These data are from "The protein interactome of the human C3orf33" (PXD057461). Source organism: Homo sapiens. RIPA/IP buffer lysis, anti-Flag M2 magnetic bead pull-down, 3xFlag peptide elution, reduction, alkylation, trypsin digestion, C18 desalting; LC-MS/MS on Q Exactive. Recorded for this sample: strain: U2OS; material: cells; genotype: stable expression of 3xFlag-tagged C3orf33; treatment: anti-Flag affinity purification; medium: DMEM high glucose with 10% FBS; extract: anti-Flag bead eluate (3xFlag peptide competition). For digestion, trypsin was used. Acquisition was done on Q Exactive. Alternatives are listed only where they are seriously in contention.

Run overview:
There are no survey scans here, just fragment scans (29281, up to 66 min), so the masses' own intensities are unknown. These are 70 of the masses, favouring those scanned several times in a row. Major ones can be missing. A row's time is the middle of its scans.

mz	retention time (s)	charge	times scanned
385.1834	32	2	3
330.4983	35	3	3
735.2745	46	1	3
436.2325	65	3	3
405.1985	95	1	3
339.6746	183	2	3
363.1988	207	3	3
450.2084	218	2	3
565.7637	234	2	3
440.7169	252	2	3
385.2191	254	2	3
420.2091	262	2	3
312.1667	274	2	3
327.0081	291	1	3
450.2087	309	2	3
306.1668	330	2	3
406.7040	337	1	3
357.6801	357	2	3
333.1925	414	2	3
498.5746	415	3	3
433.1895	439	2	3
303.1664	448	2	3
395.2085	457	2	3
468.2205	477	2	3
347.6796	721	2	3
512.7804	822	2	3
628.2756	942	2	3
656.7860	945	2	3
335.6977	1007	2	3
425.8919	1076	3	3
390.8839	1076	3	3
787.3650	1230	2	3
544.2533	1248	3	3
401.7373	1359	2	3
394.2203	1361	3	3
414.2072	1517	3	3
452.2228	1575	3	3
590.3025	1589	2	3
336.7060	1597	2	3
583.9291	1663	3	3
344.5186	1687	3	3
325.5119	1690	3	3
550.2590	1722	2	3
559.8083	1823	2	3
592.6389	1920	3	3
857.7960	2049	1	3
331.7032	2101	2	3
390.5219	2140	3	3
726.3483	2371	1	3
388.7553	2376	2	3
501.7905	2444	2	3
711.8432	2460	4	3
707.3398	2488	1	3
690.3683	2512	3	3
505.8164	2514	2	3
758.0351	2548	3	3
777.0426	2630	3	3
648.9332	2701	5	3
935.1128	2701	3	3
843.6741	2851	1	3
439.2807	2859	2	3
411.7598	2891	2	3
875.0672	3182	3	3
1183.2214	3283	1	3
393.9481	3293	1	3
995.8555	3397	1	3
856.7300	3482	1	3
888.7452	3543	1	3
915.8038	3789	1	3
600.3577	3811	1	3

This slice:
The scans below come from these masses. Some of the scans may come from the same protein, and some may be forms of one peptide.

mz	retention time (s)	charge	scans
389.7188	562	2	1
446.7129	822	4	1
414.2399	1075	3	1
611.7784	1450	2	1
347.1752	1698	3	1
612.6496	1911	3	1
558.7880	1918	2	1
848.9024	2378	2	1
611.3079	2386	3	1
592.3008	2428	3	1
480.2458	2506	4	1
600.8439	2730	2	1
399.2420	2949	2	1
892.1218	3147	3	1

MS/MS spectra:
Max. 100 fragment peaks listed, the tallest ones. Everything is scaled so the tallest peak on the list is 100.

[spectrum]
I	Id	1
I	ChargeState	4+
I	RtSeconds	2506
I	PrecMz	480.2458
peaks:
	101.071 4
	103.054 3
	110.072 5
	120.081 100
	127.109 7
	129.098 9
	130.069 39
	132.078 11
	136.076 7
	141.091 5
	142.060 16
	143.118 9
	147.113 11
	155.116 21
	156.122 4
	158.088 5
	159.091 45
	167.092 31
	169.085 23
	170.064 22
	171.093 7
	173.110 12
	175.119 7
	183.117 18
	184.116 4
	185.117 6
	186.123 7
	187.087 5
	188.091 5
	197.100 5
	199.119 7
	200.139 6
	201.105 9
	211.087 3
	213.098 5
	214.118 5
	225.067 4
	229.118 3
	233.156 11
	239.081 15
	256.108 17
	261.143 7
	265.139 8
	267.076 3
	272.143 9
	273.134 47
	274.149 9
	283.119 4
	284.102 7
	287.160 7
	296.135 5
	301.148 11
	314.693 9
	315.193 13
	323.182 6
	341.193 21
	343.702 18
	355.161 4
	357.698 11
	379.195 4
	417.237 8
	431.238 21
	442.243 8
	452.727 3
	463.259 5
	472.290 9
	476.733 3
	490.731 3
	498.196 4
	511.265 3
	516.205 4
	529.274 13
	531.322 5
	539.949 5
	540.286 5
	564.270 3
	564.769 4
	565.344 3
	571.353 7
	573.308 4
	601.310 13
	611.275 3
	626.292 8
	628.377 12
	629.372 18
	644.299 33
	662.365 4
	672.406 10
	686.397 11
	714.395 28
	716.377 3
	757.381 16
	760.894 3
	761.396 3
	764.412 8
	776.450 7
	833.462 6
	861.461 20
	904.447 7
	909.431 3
Match: NWPSRPYLFLDSTH[Carbamidomethyl]K
Certainty: fairly high
Close rivals: none in contention
Peak assignments:
mz,ion
120.081,immonium F
273.134,a2
159.091,immonium W
644.299,y5
714.395,internal PSRPYL
341.193,y2
757.381,y6
529.274,y4
601.310,internal PSRPY
147.113,y1
265.139,y4++
442.243,y3
626.292,y5-H2O
284.102,b2-NH3
904.447,y7
136.076,immonium Y
323.182,y2-H2O
110.072,immonium H
540.286,y13+++ isotope
539.949,y13+++
379.195,y6++
498.196,internal DSTH[Carbamidomethyl]
283.119,b2-H2O
761.396,y12++ isotope
452.727,y7++
511.265,y4-H2O
760.894,y12++

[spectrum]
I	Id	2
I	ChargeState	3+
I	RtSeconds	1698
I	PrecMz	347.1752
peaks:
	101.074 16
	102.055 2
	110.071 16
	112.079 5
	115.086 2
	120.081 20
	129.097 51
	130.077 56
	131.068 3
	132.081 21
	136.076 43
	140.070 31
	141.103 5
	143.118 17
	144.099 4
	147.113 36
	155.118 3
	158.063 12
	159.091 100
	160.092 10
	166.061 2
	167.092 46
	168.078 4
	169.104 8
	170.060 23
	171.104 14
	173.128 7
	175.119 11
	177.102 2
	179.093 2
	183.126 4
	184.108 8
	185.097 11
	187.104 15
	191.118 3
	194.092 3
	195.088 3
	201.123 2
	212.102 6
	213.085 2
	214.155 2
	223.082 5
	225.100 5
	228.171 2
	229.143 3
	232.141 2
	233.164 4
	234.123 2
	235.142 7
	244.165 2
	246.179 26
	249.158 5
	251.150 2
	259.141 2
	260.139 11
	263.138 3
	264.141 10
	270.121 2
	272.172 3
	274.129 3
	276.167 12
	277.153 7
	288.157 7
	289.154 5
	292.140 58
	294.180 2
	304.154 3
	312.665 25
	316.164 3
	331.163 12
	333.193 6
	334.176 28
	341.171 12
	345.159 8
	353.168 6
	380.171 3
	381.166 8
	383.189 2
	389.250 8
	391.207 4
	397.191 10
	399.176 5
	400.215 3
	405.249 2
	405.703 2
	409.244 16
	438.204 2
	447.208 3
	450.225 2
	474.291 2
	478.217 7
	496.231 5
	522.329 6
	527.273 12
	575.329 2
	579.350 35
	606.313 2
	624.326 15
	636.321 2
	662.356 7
Match: QTWPH[Carbamidomethyl]WK
Certainty: fairly high
Close rivals: none in contention
Peak assignments:
mz,ion
159.091,immonium W
147.113,y1
312.665,y4++
110.071,immonium H
624.326,y4
527.273,y3
341.171,parent-H2O+++
397.191,y5-NH3++
264.141,y3++
345.159,b5-H2O++
478.217,internal WPH[Carbamidomethyl]
212.102,b2-H2O
333.193,y2
316.164,y2-NH3
447.208,b6++
304.154,y4-NH3++
405.703,y5++
606.313,y4-H2O
213.085,b2-NH3
438.204,b6-H2O++

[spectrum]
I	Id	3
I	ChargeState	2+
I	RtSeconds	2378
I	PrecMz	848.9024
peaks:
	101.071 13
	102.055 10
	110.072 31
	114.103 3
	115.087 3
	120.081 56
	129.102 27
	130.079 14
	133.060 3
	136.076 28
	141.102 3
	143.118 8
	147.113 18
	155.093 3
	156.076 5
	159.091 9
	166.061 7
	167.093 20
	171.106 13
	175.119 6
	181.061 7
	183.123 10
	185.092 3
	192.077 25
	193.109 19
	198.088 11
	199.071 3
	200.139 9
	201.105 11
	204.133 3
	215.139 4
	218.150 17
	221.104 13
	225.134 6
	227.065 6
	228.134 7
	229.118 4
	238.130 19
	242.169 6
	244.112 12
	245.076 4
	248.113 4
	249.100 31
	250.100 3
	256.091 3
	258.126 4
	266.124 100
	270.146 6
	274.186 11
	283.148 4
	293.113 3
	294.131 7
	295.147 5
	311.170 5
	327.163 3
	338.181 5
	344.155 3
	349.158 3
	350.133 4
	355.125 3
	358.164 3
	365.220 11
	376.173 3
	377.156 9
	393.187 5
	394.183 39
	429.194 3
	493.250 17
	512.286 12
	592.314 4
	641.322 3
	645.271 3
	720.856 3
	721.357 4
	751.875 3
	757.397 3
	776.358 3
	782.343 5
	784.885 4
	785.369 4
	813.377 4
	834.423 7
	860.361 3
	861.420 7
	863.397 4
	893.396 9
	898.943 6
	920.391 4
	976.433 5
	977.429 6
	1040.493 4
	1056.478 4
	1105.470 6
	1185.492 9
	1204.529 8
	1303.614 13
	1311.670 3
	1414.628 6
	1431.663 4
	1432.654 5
Match: AH[Carbamidomethyl]QVVEDGYEFFAK
Certainty: medium
Close rivals: [Carbamidomethyl]-AHQVVEDGYEFFAK [very low]
Peak assignments (best match):
mz,ion
266.124,b2
120.081,immonium F
394.183,b3
110.072,immonium H
136.076,immonium Y
129.102,y1-H2O
238.130,a2
147.113,y1
218.150,y2
493.250,b4
1303.614,y11
101.071,immonium Q
512.286,y4
365.220,y3
102.055,immonium E
893.396,b8
200.139,y2-H2O
1185.492,b10
377.156,b3-NH3
1204.529,y10
861.420,y7
228.134,internal QV
1414.628,y12-NH3
227.065,internal ED-H2O
977.429,y8 isotope
1105.470,y9
976.433,y8
1432.654,y12 isotope
1431.663,y12
592.314,b5
248.113,b2-H2O
245.076,internal ED
813.377,y13++
229.118,internal VE
1056.478,b9
721.357,b6
350.133,internal GYE
641.322,y5
293.113,internal YE
376.173,b3-H2O

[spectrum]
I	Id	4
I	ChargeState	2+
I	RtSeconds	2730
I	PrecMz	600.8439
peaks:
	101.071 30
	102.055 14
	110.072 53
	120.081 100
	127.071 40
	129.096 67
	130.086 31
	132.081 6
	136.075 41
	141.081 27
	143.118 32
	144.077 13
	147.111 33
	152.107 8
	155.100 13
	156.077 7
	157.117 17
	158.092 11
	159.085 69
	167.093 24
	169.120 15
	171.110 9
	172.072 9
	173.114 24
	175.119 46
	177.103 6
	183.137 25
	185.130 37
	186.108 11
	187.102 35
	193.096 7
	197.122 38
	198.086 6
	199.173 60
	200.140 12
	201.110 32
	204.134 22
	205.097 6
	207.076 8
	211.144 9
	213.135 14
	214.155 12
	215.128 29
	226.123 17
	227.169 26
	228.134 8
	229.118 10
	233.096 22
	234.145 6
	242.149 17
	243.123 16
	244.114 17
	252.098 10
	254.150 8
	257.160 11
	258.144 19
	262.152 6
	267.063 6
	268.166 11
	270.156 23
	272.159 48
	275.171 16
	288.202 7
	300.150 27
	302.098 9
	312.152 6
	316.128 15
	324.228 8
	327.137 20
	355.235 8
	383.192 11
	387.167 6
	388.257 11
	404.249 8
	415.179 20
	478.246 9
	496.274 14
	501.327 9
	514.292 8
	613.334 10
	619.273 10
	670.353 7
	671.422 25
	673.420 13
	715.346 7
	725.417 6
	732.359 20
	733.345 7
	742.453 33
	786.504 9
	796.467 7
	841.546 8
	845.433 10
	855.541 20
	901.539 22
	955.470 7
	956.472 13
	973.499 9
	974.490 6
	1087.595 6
Match: LE[Carbamidomethyl]DLATLIQK
Certainty: very low
Close rivals: [Carbamidomethyl]-LEDLATLIQK [very low]
Peak assignments (best match):
mz,ion
272.159,a2
147.111,y1
130.086,y1-NH3
101.071,immonium Q
300.150,b2
901.539,y8
415.179,b3
258.144,y2-NH3
275.171,y2
673.420,y6
388.257,y3
257.160,y2-H2O
786.504,y7
501.327,y4
1087.595,y9

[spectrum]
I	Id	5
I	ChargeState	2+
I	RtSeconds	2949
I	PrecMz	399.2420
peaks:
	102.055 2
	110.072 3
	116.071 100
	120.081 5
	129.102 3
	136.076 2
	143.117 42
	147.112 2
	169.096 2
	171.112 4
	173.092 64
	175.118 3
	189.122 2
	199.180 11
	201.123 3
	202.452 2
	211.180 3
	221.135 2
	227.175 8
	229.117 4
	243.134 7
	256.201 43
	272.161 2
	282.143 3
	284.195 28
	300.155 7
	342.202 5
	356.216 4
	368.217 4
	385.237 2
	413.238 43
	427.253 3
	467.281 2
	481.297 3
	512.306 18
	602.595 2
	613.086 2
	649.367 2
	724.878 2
Match: [Carbamidomethyl]-LLEVAVP
Certainty: fairly high
Close rivals: none in contention
Peak assignments:
mz,ion
116.071,y1
413.238,b3
256.201,a2
143.117,a1
284.195,b2
512.306,b4
243.134,internal LE
300.155,internal EVA
342.202,internal LEV
171.112,b1
229.117,internal EV
282.143,internal EVA-H2O
201.123,internal EV-CO
102.055,immonium E
385.237,y4

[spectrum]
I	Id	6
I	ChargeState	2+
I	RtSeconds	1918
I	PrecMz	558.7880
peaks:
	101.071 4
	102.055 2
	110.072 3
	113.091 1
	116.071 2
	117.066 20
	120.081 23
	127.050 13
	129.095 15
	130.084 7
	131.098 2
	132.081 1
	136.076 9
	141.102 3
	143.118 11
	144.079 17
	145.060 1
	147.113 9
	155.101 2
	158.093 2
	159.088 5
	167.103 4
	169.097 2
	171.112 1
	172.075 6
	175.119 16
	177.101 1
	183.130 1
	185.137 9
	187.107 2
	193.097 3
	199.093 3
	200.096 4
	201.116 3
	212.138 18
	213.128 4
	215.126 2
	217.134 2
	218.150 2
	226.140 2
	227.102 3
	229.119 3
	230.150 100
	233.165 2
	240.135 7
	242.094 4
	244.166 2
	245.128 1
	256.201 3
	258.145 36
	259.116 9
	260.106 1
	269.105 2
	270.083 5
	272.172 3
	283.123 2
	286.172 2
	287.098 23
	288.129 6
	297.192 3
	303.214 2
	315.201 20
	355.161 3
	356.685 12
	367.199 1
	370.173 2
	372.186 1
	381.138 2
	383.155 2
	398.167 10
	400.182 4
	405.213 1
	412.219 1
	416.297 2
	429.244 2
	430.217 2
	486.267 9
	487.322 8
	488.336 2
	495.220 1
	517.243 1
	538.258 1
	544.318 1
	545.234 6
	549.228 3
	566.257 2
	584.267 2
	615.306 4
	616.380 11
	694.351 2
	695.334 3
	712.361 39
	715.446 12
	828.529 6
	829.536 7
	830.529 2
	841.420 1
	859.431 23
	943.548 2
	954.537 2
Match: [Carbamidomethyl]-SLFPEGNPAK
Certainty: medium
Close rivals: none in contention
Peak assignments:
mz,ion
230.150,a2
712.361,y7
258.145,b2
120.081,immonium F
859.431,y8
117.066,a1
315.201,y3
356.685,y7++
398.167,internal PEGN
147.113,y1
486.267,y5
240.135,b2-H2O
615.306,y6
227.102,internal PE
695.334,y7-NH3
297.192,y3-H2O
141.102,internal PA-CO
694.351,y7-H2O
429.244,y4
169.097,internal PA
102.055,immonium E
566.257,internal PEGNPA
218.150,y2
430.217,y8++
217.134,internal FP-CO
405.213,b3
145.060,b1
412.219,y4-NH3
841.420,y8-H2O
495.220,internal PEGNP
245.128,internal FP

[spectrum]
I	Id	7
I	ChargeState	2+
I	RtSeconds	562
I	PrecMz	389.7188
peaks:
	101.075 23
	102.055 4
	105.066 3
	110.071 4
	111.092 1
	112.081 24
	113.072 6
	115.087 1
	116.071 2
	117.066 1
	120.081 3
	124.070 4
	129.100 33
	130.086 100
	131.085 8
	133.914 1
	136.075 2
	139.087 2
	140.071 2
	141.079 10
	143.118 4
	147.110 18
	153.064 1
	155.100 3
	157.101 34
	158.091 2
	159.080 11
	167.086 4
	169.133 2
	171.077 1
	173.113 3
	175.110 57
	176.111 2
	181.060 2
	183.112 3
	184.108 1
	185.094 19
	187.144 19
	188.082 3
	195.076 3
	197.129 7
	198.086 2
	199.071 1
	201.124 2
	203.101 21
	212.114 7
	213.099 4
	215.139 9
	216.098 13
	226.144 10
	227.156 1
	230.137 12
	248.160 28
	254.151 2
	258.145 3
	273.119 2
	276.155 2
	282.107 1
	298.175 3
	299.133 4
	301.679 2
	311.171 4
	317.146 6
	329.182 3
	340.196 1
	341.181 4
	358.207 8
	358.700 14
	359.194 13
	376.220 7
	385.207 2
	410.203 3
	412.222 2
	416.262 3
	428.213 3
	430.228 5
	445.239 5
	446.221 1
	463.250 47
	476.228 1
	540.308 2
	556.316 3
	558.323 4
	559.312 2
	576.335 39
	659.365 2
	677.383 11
Match: TTLSQTK
Certainty: high
Close rivals: none in contention
Peak assignments:
mz,ion
130.086,y1-NH3
175.110,a2
463.250,y4
576.335,y5
248.160,y2
203.101,b2
187.144,internal TL-CO
185.094,b2-H2O
147.110,y1
359.194,y3-NH3
216.098,internal SQ
677.383,y6
215.139,internal TL
358.207,y3-H2O
376.220,y3
197.129,internal TL-H2O
317.146,internal SQT
445.239,y4-H2O
430.228,internal TLSQ
558.323,y5-H2O
311.171,internal LSQ-H2O
299.133,internal SQT-H2O
298.175,b3-H2O
183.112,internal LS-H2O
329.182,internal LSQ
201.124,internal LS
198.086,internal SQ-H2O
385.207,b4-H2O
559.312,y5-NH3
659.365,y6-H2O
446.221,y4-NH3

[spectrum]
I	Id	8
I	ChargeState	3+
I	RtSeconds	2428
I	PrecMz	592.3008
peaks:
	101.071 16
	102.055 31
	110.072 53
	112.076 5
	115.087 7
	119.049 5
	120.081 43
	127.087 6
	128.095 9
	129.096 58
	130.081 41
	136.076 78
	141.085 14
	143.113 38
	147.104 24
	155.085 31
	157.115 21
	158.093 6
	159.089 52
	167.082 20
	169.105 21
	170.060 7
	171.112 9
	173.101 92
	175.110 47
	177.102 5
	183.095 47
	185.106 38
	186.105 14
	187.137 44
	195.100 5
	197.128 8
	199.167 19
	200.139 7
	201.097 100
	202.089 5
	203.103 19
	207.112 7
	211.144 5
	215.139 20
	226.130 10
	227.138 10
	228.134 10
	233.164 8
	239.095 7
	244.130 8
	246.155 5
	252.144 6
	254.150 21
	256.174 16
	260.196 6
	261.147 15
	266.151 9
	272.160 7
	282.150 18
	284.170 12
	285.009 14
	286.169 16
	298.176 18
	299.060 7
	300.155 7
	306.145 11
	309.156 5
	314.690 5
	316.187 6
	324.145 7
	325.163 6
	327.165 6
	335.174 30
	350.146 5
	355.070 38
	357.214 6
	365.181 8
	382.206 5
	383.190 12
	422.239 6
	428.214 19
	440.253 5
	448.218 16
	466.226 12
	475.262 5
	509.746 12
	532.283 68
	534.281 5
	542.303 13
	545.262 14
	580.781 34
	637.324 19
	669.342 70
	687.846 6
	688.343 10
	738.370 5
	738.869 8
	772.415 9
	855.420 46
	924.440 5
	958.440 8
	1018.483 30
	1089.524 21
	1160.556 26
Match: EAVTTIAAYWHGTQAR
Certainty: high
Close rivals: none in contention
Peak assignments:
mz,ion
136.076,immonium Y
669.342,y6
532.283,y5
110.072,immonium H
159.089,immonium W
855.420,y7
580.781,y10++
102.055,a1
335.174,y6++
1018.483,y8
1160.556,y10
1089.524,y9
637.324,y11++
428.214,y7++
298.176,internal TTI-H2O
101.071,immonium Q
545.262,y9++
509.746,y8++
383.190,b4-H2O
306.145,internal AAY
688.343,y12++ isotope
738.869,y13++ isotope
272.160,a3
300.155,b3
687.846,y12++
158.093,y1-NH3
357.214,internal TIAA
316.187,internal TTI
246.155,y2
738.370,y13++
475.262,y4

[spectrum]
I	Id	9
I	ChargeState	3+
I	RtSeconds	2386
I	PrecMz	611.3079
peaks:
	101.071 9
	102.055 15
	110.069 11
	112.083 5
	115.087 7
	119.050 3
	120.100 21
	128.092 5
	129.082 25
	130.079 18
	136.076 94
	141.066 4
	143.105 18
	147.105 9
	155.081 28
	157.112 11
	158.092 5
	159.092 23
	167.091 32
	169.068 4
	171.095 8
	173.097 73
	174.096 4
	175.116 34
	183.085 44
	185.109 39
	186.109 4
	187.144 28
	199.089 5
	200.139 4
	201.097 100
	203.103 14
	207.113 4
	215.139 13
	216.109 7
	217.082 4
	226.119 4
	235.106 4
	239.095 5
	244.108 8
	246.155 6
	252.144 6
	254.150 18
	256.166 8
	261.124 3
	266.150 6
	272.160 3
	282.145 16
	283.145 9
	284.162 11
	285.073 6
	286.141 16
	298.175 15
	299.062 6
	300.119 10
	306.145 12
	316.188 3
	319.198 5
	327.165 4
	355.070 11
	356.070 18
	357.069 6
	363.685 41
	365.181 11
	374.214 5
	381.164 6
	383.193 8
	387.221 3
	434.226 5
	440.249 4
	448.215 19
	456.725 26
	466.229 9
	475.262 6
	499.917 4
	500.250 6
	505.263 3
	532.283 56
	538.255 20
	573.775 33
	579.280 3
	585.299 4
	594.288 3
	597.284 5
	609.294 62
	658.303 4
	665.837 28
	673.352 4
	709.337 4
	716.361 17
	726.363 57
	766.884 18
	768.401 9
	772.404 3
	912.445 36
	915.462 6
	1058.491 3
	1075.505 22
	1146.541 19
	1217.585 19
Against scan 8, this peptide measures about 57.02 Da heavier. The peaks in common include that scan's y2, y4 and y5. Moved by the same mass, divided by the ion's charge: that scan's y6 to 726.363, y6++ to 363.685, y7 to 912.445, y7++ to 456.725, y8 to 1075.505.
Match: EAVTTIAAYWH[Carbamidomethyl]GTQAR
Certainty: fairly high
Close rivals: none in contention
Peak assignments:
mz,ion
136.076,immonium Y
609.294,y10++
726.363,y6
532.283,y5
363.685,y6++
912.445,y7
175.116,y1
573.775,y9++
187.144,internal TI-CO
665.837,y11++
456.725,y7++
159.092,immonium W
1075.505,y8
538.255,y8++
1217.585,y10
448.215,y7-NH3++
1146.541,y9
766.884,y13++
716.361,y12++
282.145,b3-H2O
298.175,internal TTI-H2O
102.055,a1
203.103,internal TT
215.139,internal TI
306.145,internal AAY
101.071,immonium Q
383.193,b4-H2O
256.166,internal IAA
475.262,y4
381.164,internal WH[Carbamidomethyl]
246.155,y2
158.092,y1-NH3
374.214,y3
207.113,internal AY-CO
709.337,y6-NH3
235.106,internal AY
272.160,a3
316.188,internal TTI
387.221,internal TTIA

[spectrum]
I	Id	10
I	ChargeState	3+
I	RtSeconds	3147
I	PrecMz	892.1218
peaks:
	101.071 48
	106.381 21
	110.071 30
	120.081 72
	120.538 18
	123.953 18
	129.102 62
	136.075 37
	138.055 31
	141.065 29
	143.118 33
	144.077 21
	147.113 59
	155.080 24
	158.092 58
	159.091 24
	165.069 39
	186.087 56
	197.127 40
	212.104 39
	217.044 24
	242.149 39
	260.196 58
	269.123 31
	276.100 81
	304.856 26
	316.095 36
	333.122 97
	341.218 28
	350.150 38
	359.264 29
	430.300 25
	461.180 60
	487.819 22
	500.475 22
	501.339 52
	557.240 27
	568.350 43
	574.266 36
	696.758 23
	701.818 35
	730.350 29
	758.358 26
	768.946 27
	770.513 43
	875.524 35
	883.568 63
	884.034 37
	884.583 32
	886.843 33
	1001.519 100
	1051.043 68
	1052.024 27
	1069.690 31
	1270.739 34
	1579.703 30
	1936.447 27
Match: NAM[Oxidation]QIVGFM[Oxidation]DHEAESVLAVVAAVLK
Certainty: high
Close rivals: none in contention
Peak assignments:
mz,ion
1001.519,y19++
333.122,b3
276.100,internal M[Oxidation]Q
120.081,immonium F
1051.043,y20++
129.102,y1-H2O
461.180,b4
147.113,y1
260.196,y2
158.092,a2
186.087,b2
501.339,y5
101.071,immonium Q
770.513,y8
242.149,internal QI
316.095,b3-NH3
574.266,b5
1069.690,y11
269.123,b3-CH4SO
110.071,immonium H
359.264,y3
730.350,b7
341.218,internal QIV
557.240,b5-NH3
430.300,y4

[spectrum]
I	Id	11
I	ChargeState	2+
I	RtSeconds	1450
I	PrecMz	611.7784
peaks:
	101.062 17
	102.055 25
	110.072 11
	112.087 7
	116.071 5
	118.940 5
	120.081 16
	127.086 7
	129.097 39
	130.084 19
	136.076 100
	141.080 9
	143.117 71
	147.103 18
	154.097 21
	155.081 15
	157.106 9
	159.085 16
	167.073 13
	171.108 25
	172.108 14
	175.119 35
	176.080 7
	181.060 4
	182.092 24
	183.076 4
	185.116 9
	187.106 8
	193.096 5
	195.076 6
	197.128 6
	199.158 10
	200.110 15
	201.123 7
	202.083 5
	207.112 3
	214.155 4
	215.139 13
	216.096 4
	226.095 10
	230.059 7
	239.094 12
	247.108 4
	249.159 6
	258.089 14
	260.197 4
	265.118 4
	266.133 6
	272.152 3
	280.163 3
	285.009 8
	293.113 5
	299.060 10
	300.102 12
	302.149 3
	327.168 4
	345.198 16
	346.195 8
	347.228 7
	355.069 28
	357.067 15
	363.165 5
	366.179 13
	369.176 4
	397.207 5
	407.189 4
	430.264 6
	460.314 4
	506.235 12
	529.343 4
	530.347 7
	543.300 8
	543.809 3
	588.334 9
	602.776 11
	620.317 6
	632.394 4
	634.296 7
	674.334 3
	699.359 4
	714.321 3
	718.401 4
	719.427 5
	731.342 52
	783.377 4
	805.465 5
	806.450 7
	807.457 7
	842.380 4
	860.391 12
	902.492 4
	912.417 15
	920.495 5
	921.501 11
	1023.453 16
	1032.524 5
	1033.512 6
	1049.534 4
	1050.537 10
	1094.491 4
Match: QAYEPC[Carbamidomethyl]LE[Carbamidomethyl]R
Certainty: medium
Close rivals: none in contention
Peak assignments:
mz,ion
136.076,immonium Y
731.342,y5
175.119,y1
102.055,immonium E
182.092,b2-H2O
1023.453,y7
172.108,a2
366.179,y5++
860.391,y6
602.776,parent-H2O++
634.296,y4
112.087,immonium R-NH3
363.165,b3
842.380,y6-H2O
183.076,b2-NH3
1094.491,y8
714.321,y5-NH3

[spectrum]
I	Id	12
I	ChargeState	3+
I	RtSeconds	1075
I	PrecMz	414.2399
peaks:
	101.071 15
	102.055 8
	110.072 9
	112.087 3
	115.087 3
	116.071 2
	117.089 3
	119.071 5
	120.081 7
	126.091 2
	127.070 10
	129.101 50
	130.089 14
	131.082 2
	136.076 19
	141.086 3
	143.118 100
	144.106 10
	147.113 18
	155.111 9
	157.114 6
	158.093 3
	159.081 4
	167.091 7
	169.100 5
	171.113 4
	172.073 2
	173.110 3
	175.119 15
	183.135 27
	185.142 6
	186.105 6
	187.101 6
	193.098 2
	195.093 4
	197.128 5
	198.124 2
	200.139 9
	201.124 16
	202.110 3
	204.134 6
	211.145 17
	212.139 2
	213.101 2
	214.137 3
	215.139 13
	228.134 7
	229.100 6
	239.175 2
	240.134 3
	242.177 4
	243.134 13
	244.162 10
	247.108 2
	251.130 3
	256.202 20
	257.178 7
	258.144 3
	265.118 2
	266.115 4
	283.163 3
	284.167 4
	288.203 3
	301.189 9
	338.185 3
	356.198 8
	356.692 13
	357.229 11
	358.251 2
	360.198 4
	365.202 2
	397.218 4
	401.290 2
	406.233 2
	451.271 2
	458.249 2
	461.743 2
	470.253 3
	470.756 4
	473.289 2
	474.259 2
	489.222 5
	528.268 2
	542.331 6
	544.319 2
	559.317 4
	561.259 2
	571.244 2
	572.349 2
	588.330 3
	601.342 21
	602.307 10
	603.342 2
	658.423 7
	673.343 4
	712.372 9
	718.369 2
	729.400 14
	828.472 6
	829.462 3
Match: [Carbamidomethyl]-LLEVQGSRPGK
Certainty: fairly high
Close rivals: none in contention
Peak assignments:
mz,ion
143.118,a1
129.101,y1-H2O
601.342,y6
256.202,a2
147.113,y1
101.071,immonium Q
729.400,y7
356.692,y7-NH3++
301.189,y3
712.372,y7-NH3
102.055,immonium E
356.198,y7-H2O++
828.472,y8
204.134,y2
171.113,b1
470.253,y9-H2O++
112.087,immonium R-NH3
544.319,y5
365.202,y7++

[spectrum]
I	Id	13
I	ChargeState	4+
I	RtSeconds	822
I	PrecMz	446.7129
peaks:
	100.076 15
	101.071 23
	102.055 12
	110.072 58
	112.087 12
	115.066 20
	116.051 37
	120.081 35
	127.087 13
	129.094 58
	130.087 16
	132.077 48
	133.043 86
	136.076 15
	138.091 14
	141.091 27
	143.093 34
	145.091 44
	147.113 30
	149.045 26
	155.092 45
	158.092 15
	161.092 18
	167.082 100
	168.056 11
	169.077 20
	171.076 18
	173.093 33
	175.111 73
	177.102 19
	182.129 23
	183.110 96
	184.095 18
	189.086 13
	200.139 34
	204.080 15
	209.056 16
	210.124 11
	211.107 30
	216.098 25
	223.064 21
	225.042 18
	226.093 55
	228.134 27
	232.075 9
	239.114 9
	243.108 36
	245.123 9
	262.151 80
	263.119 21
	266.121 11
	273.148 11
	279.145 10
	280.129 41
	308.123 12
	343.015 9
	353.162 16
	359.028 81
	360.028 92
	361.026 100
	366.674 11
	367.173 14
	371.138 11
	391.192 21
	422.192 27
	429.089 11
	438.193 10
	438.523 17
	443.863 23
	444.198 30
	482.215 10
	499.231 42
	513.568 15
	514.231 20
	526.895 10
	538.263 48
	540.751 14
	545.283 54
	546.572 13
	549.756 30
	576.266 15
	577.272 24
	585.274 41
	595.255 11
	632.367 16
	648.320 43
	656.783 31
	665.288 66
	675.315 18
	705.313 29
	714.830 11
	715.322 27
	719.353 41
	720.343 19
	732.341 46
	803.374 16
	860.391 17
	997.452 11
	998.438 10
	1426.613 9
Match: LNQVC[Carbamidomethyl]ATHQH[Carbamidomethyl]FESR
Certainty: fairly high
Close rivals: none in contention
Peak assignments:
mz,ion
133.043,immonium C(cam)
262.151,y2
665.288,y10++
110.072,immonium H
538.263,y4
732.341,y5
499.231,y7++
585.274,y9++
120.081,immonium F
200.139,a2
656.783,y10-NH3++
211.107,b2-NH3
549.756,y8++
444.198,y10+++ isotope
228.134,b2
422.192,y6-NH3++
443.863,y10+++
101.071,immonium Q
391.192,y3
860.391,y6
576.266,y9-H2O++
158.092,y1-NH3
367.173,internal THQ
540.751,y8-H2O++
102.055,immonium E
112.087,immonium R-NH3
714.830,y11++
366.674,y5++
997.452,y7
210.124,b2-H2O
245.123,y2-NH3

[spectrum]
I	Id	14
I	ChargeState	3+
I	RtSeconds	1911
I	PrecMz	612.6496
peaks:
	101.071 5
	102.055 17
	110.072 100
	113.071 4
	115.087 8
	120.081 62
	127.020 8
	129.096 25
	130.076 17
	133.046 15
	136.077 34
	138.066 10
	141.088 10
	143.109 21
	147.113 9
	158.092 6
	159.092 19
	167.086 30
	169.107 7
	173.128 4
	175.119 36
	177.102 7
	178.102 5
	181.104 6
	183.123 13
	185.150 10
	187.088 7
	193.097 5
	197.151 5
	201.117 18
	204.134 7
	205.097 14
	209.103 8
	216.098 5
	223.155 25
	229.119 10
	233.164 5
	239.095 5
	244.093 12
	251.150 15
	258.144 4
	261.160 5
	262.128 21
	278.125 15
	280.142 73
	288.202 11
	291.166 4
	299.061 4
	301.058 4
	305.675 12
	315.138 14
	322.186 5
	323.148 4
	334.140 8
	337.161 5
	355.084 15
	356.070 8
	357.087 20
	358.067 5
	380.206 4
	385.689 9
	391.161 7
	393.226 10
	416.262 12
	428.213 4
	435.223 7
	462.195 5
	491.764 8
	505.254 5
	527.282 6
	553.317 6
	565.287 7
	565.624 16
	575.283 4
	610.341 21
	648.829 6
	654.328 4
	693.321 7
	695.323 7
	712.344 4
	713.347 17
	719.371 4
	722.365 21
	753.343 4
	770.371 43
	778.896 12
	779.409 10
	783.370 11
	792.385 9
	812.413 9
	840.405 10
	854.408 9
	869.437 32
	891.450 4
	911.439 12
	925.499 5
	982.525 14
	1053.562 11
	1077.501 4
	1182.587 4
Match: AAHIFNEALVC[Carbamidomethyl]H[Carbamidomethyl]QIR
Certainty: fairly high
Close rivals: none in contention
Peak assignments:
mz,ion
110.072,immonium H
280.142,b3
120.081,immonium F
770.371,y5
175.119,y1
869.437,y6
223.155,internal HI-CO
610.341,y4
722.365,y11++
262.128,b3-H2O
713.347,y11-H2O++
102.055,immonium E
251.150,internal HI
982.525,y7
416.262,y3
778.896,y12++
305.675,y4++
244.093,internal NE
288.202,y2
1053.562,y8
783.370,b7
393.226,b4
854.408,b8
385.689,y5++
209.103,internal AH
115.087,a2
491.764,y7++
565.287,y13+++
391.161,internal FNE
435.223,y6++
527.282,y8++
648.829,y10++
158.092,y1-NH3
462.195,internal FNEA
233.164,internal IF-CO
322.186,internal AHI
261.160,internal IF
216.098,internal NE-CO
101.071,immonium Q
428.213,internal NEAL
753.343,y5-NH3
654.328,b6
323.148,internal H[Carbamidomethyl]Q
1182.587,y9

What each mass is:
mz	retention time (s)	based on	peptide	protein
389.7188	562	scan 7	TTLSQTK	MYO1B
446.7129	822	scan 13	LNQVC[Carbamidomethyl]ATHQH[Carbamidomethyl]FESR	MYO1B
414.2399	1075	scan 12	[Carbamidomethyl]-LLEVQGSRPGK	PPP1CA
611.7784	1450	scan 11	QAYEPC[Carbamidomethyl]LE[Carbamidomethyl]R (uncertain)	MYO1B, if the peptide is right
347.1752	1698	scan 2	QTWPH[Carbamidomethyl]WK	MYO1B
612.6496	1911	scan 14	AAHIFNEALVC[Carbamidomethyl]H[Carbamidomethyl]QIR	MYO1B
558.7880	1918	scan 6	[Carbamidomethyl]-SLFPEGNPAK (uncertain)	MYO1B, if the peptide is right
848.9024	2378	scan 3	AH[Carbamidomethyl]QVVEDGYEFFAK (uncertain)	PPP1CA (or a close relative), if the peptide is right
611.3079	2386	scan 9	EAVTTIAAYWH[Carbamidomethyl]GTQAR	MYO1B
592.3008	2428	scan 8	EAVTTIAAYWHGTQAR	MYO1B
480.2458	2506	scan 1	NWPSRPYLFLDSTH[Carbamidomethyl]K	MYO1B
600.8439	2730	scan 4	LE[Carbamidomethyl]DLATLIQK (only a guess)	MYO1B, if the peptide is right
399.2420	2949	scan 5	[Carbamidomethyl]-LLEVAVP	MYO1B (or a close relative)
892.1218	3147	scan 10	NAM[Oxidation]QIVGFM[Oxidation]DHEAESVLAVVAAVLK	MYO1B

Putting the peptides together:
- Scans 1, 2, 5, 7, 8, 9, 10, 13 and 14: 8 peptides of Unconventional myosin-Ib (MYO1B, O43795). These scans cover residues 256-280, 479-492, 603-617, 651-657, 781-796, 898-912, 1080-1086 and 1130-1136 of its 1136 residues. 1 of the peptides could also come from a close relative. Scans 4, 6 and 11 may belong here too.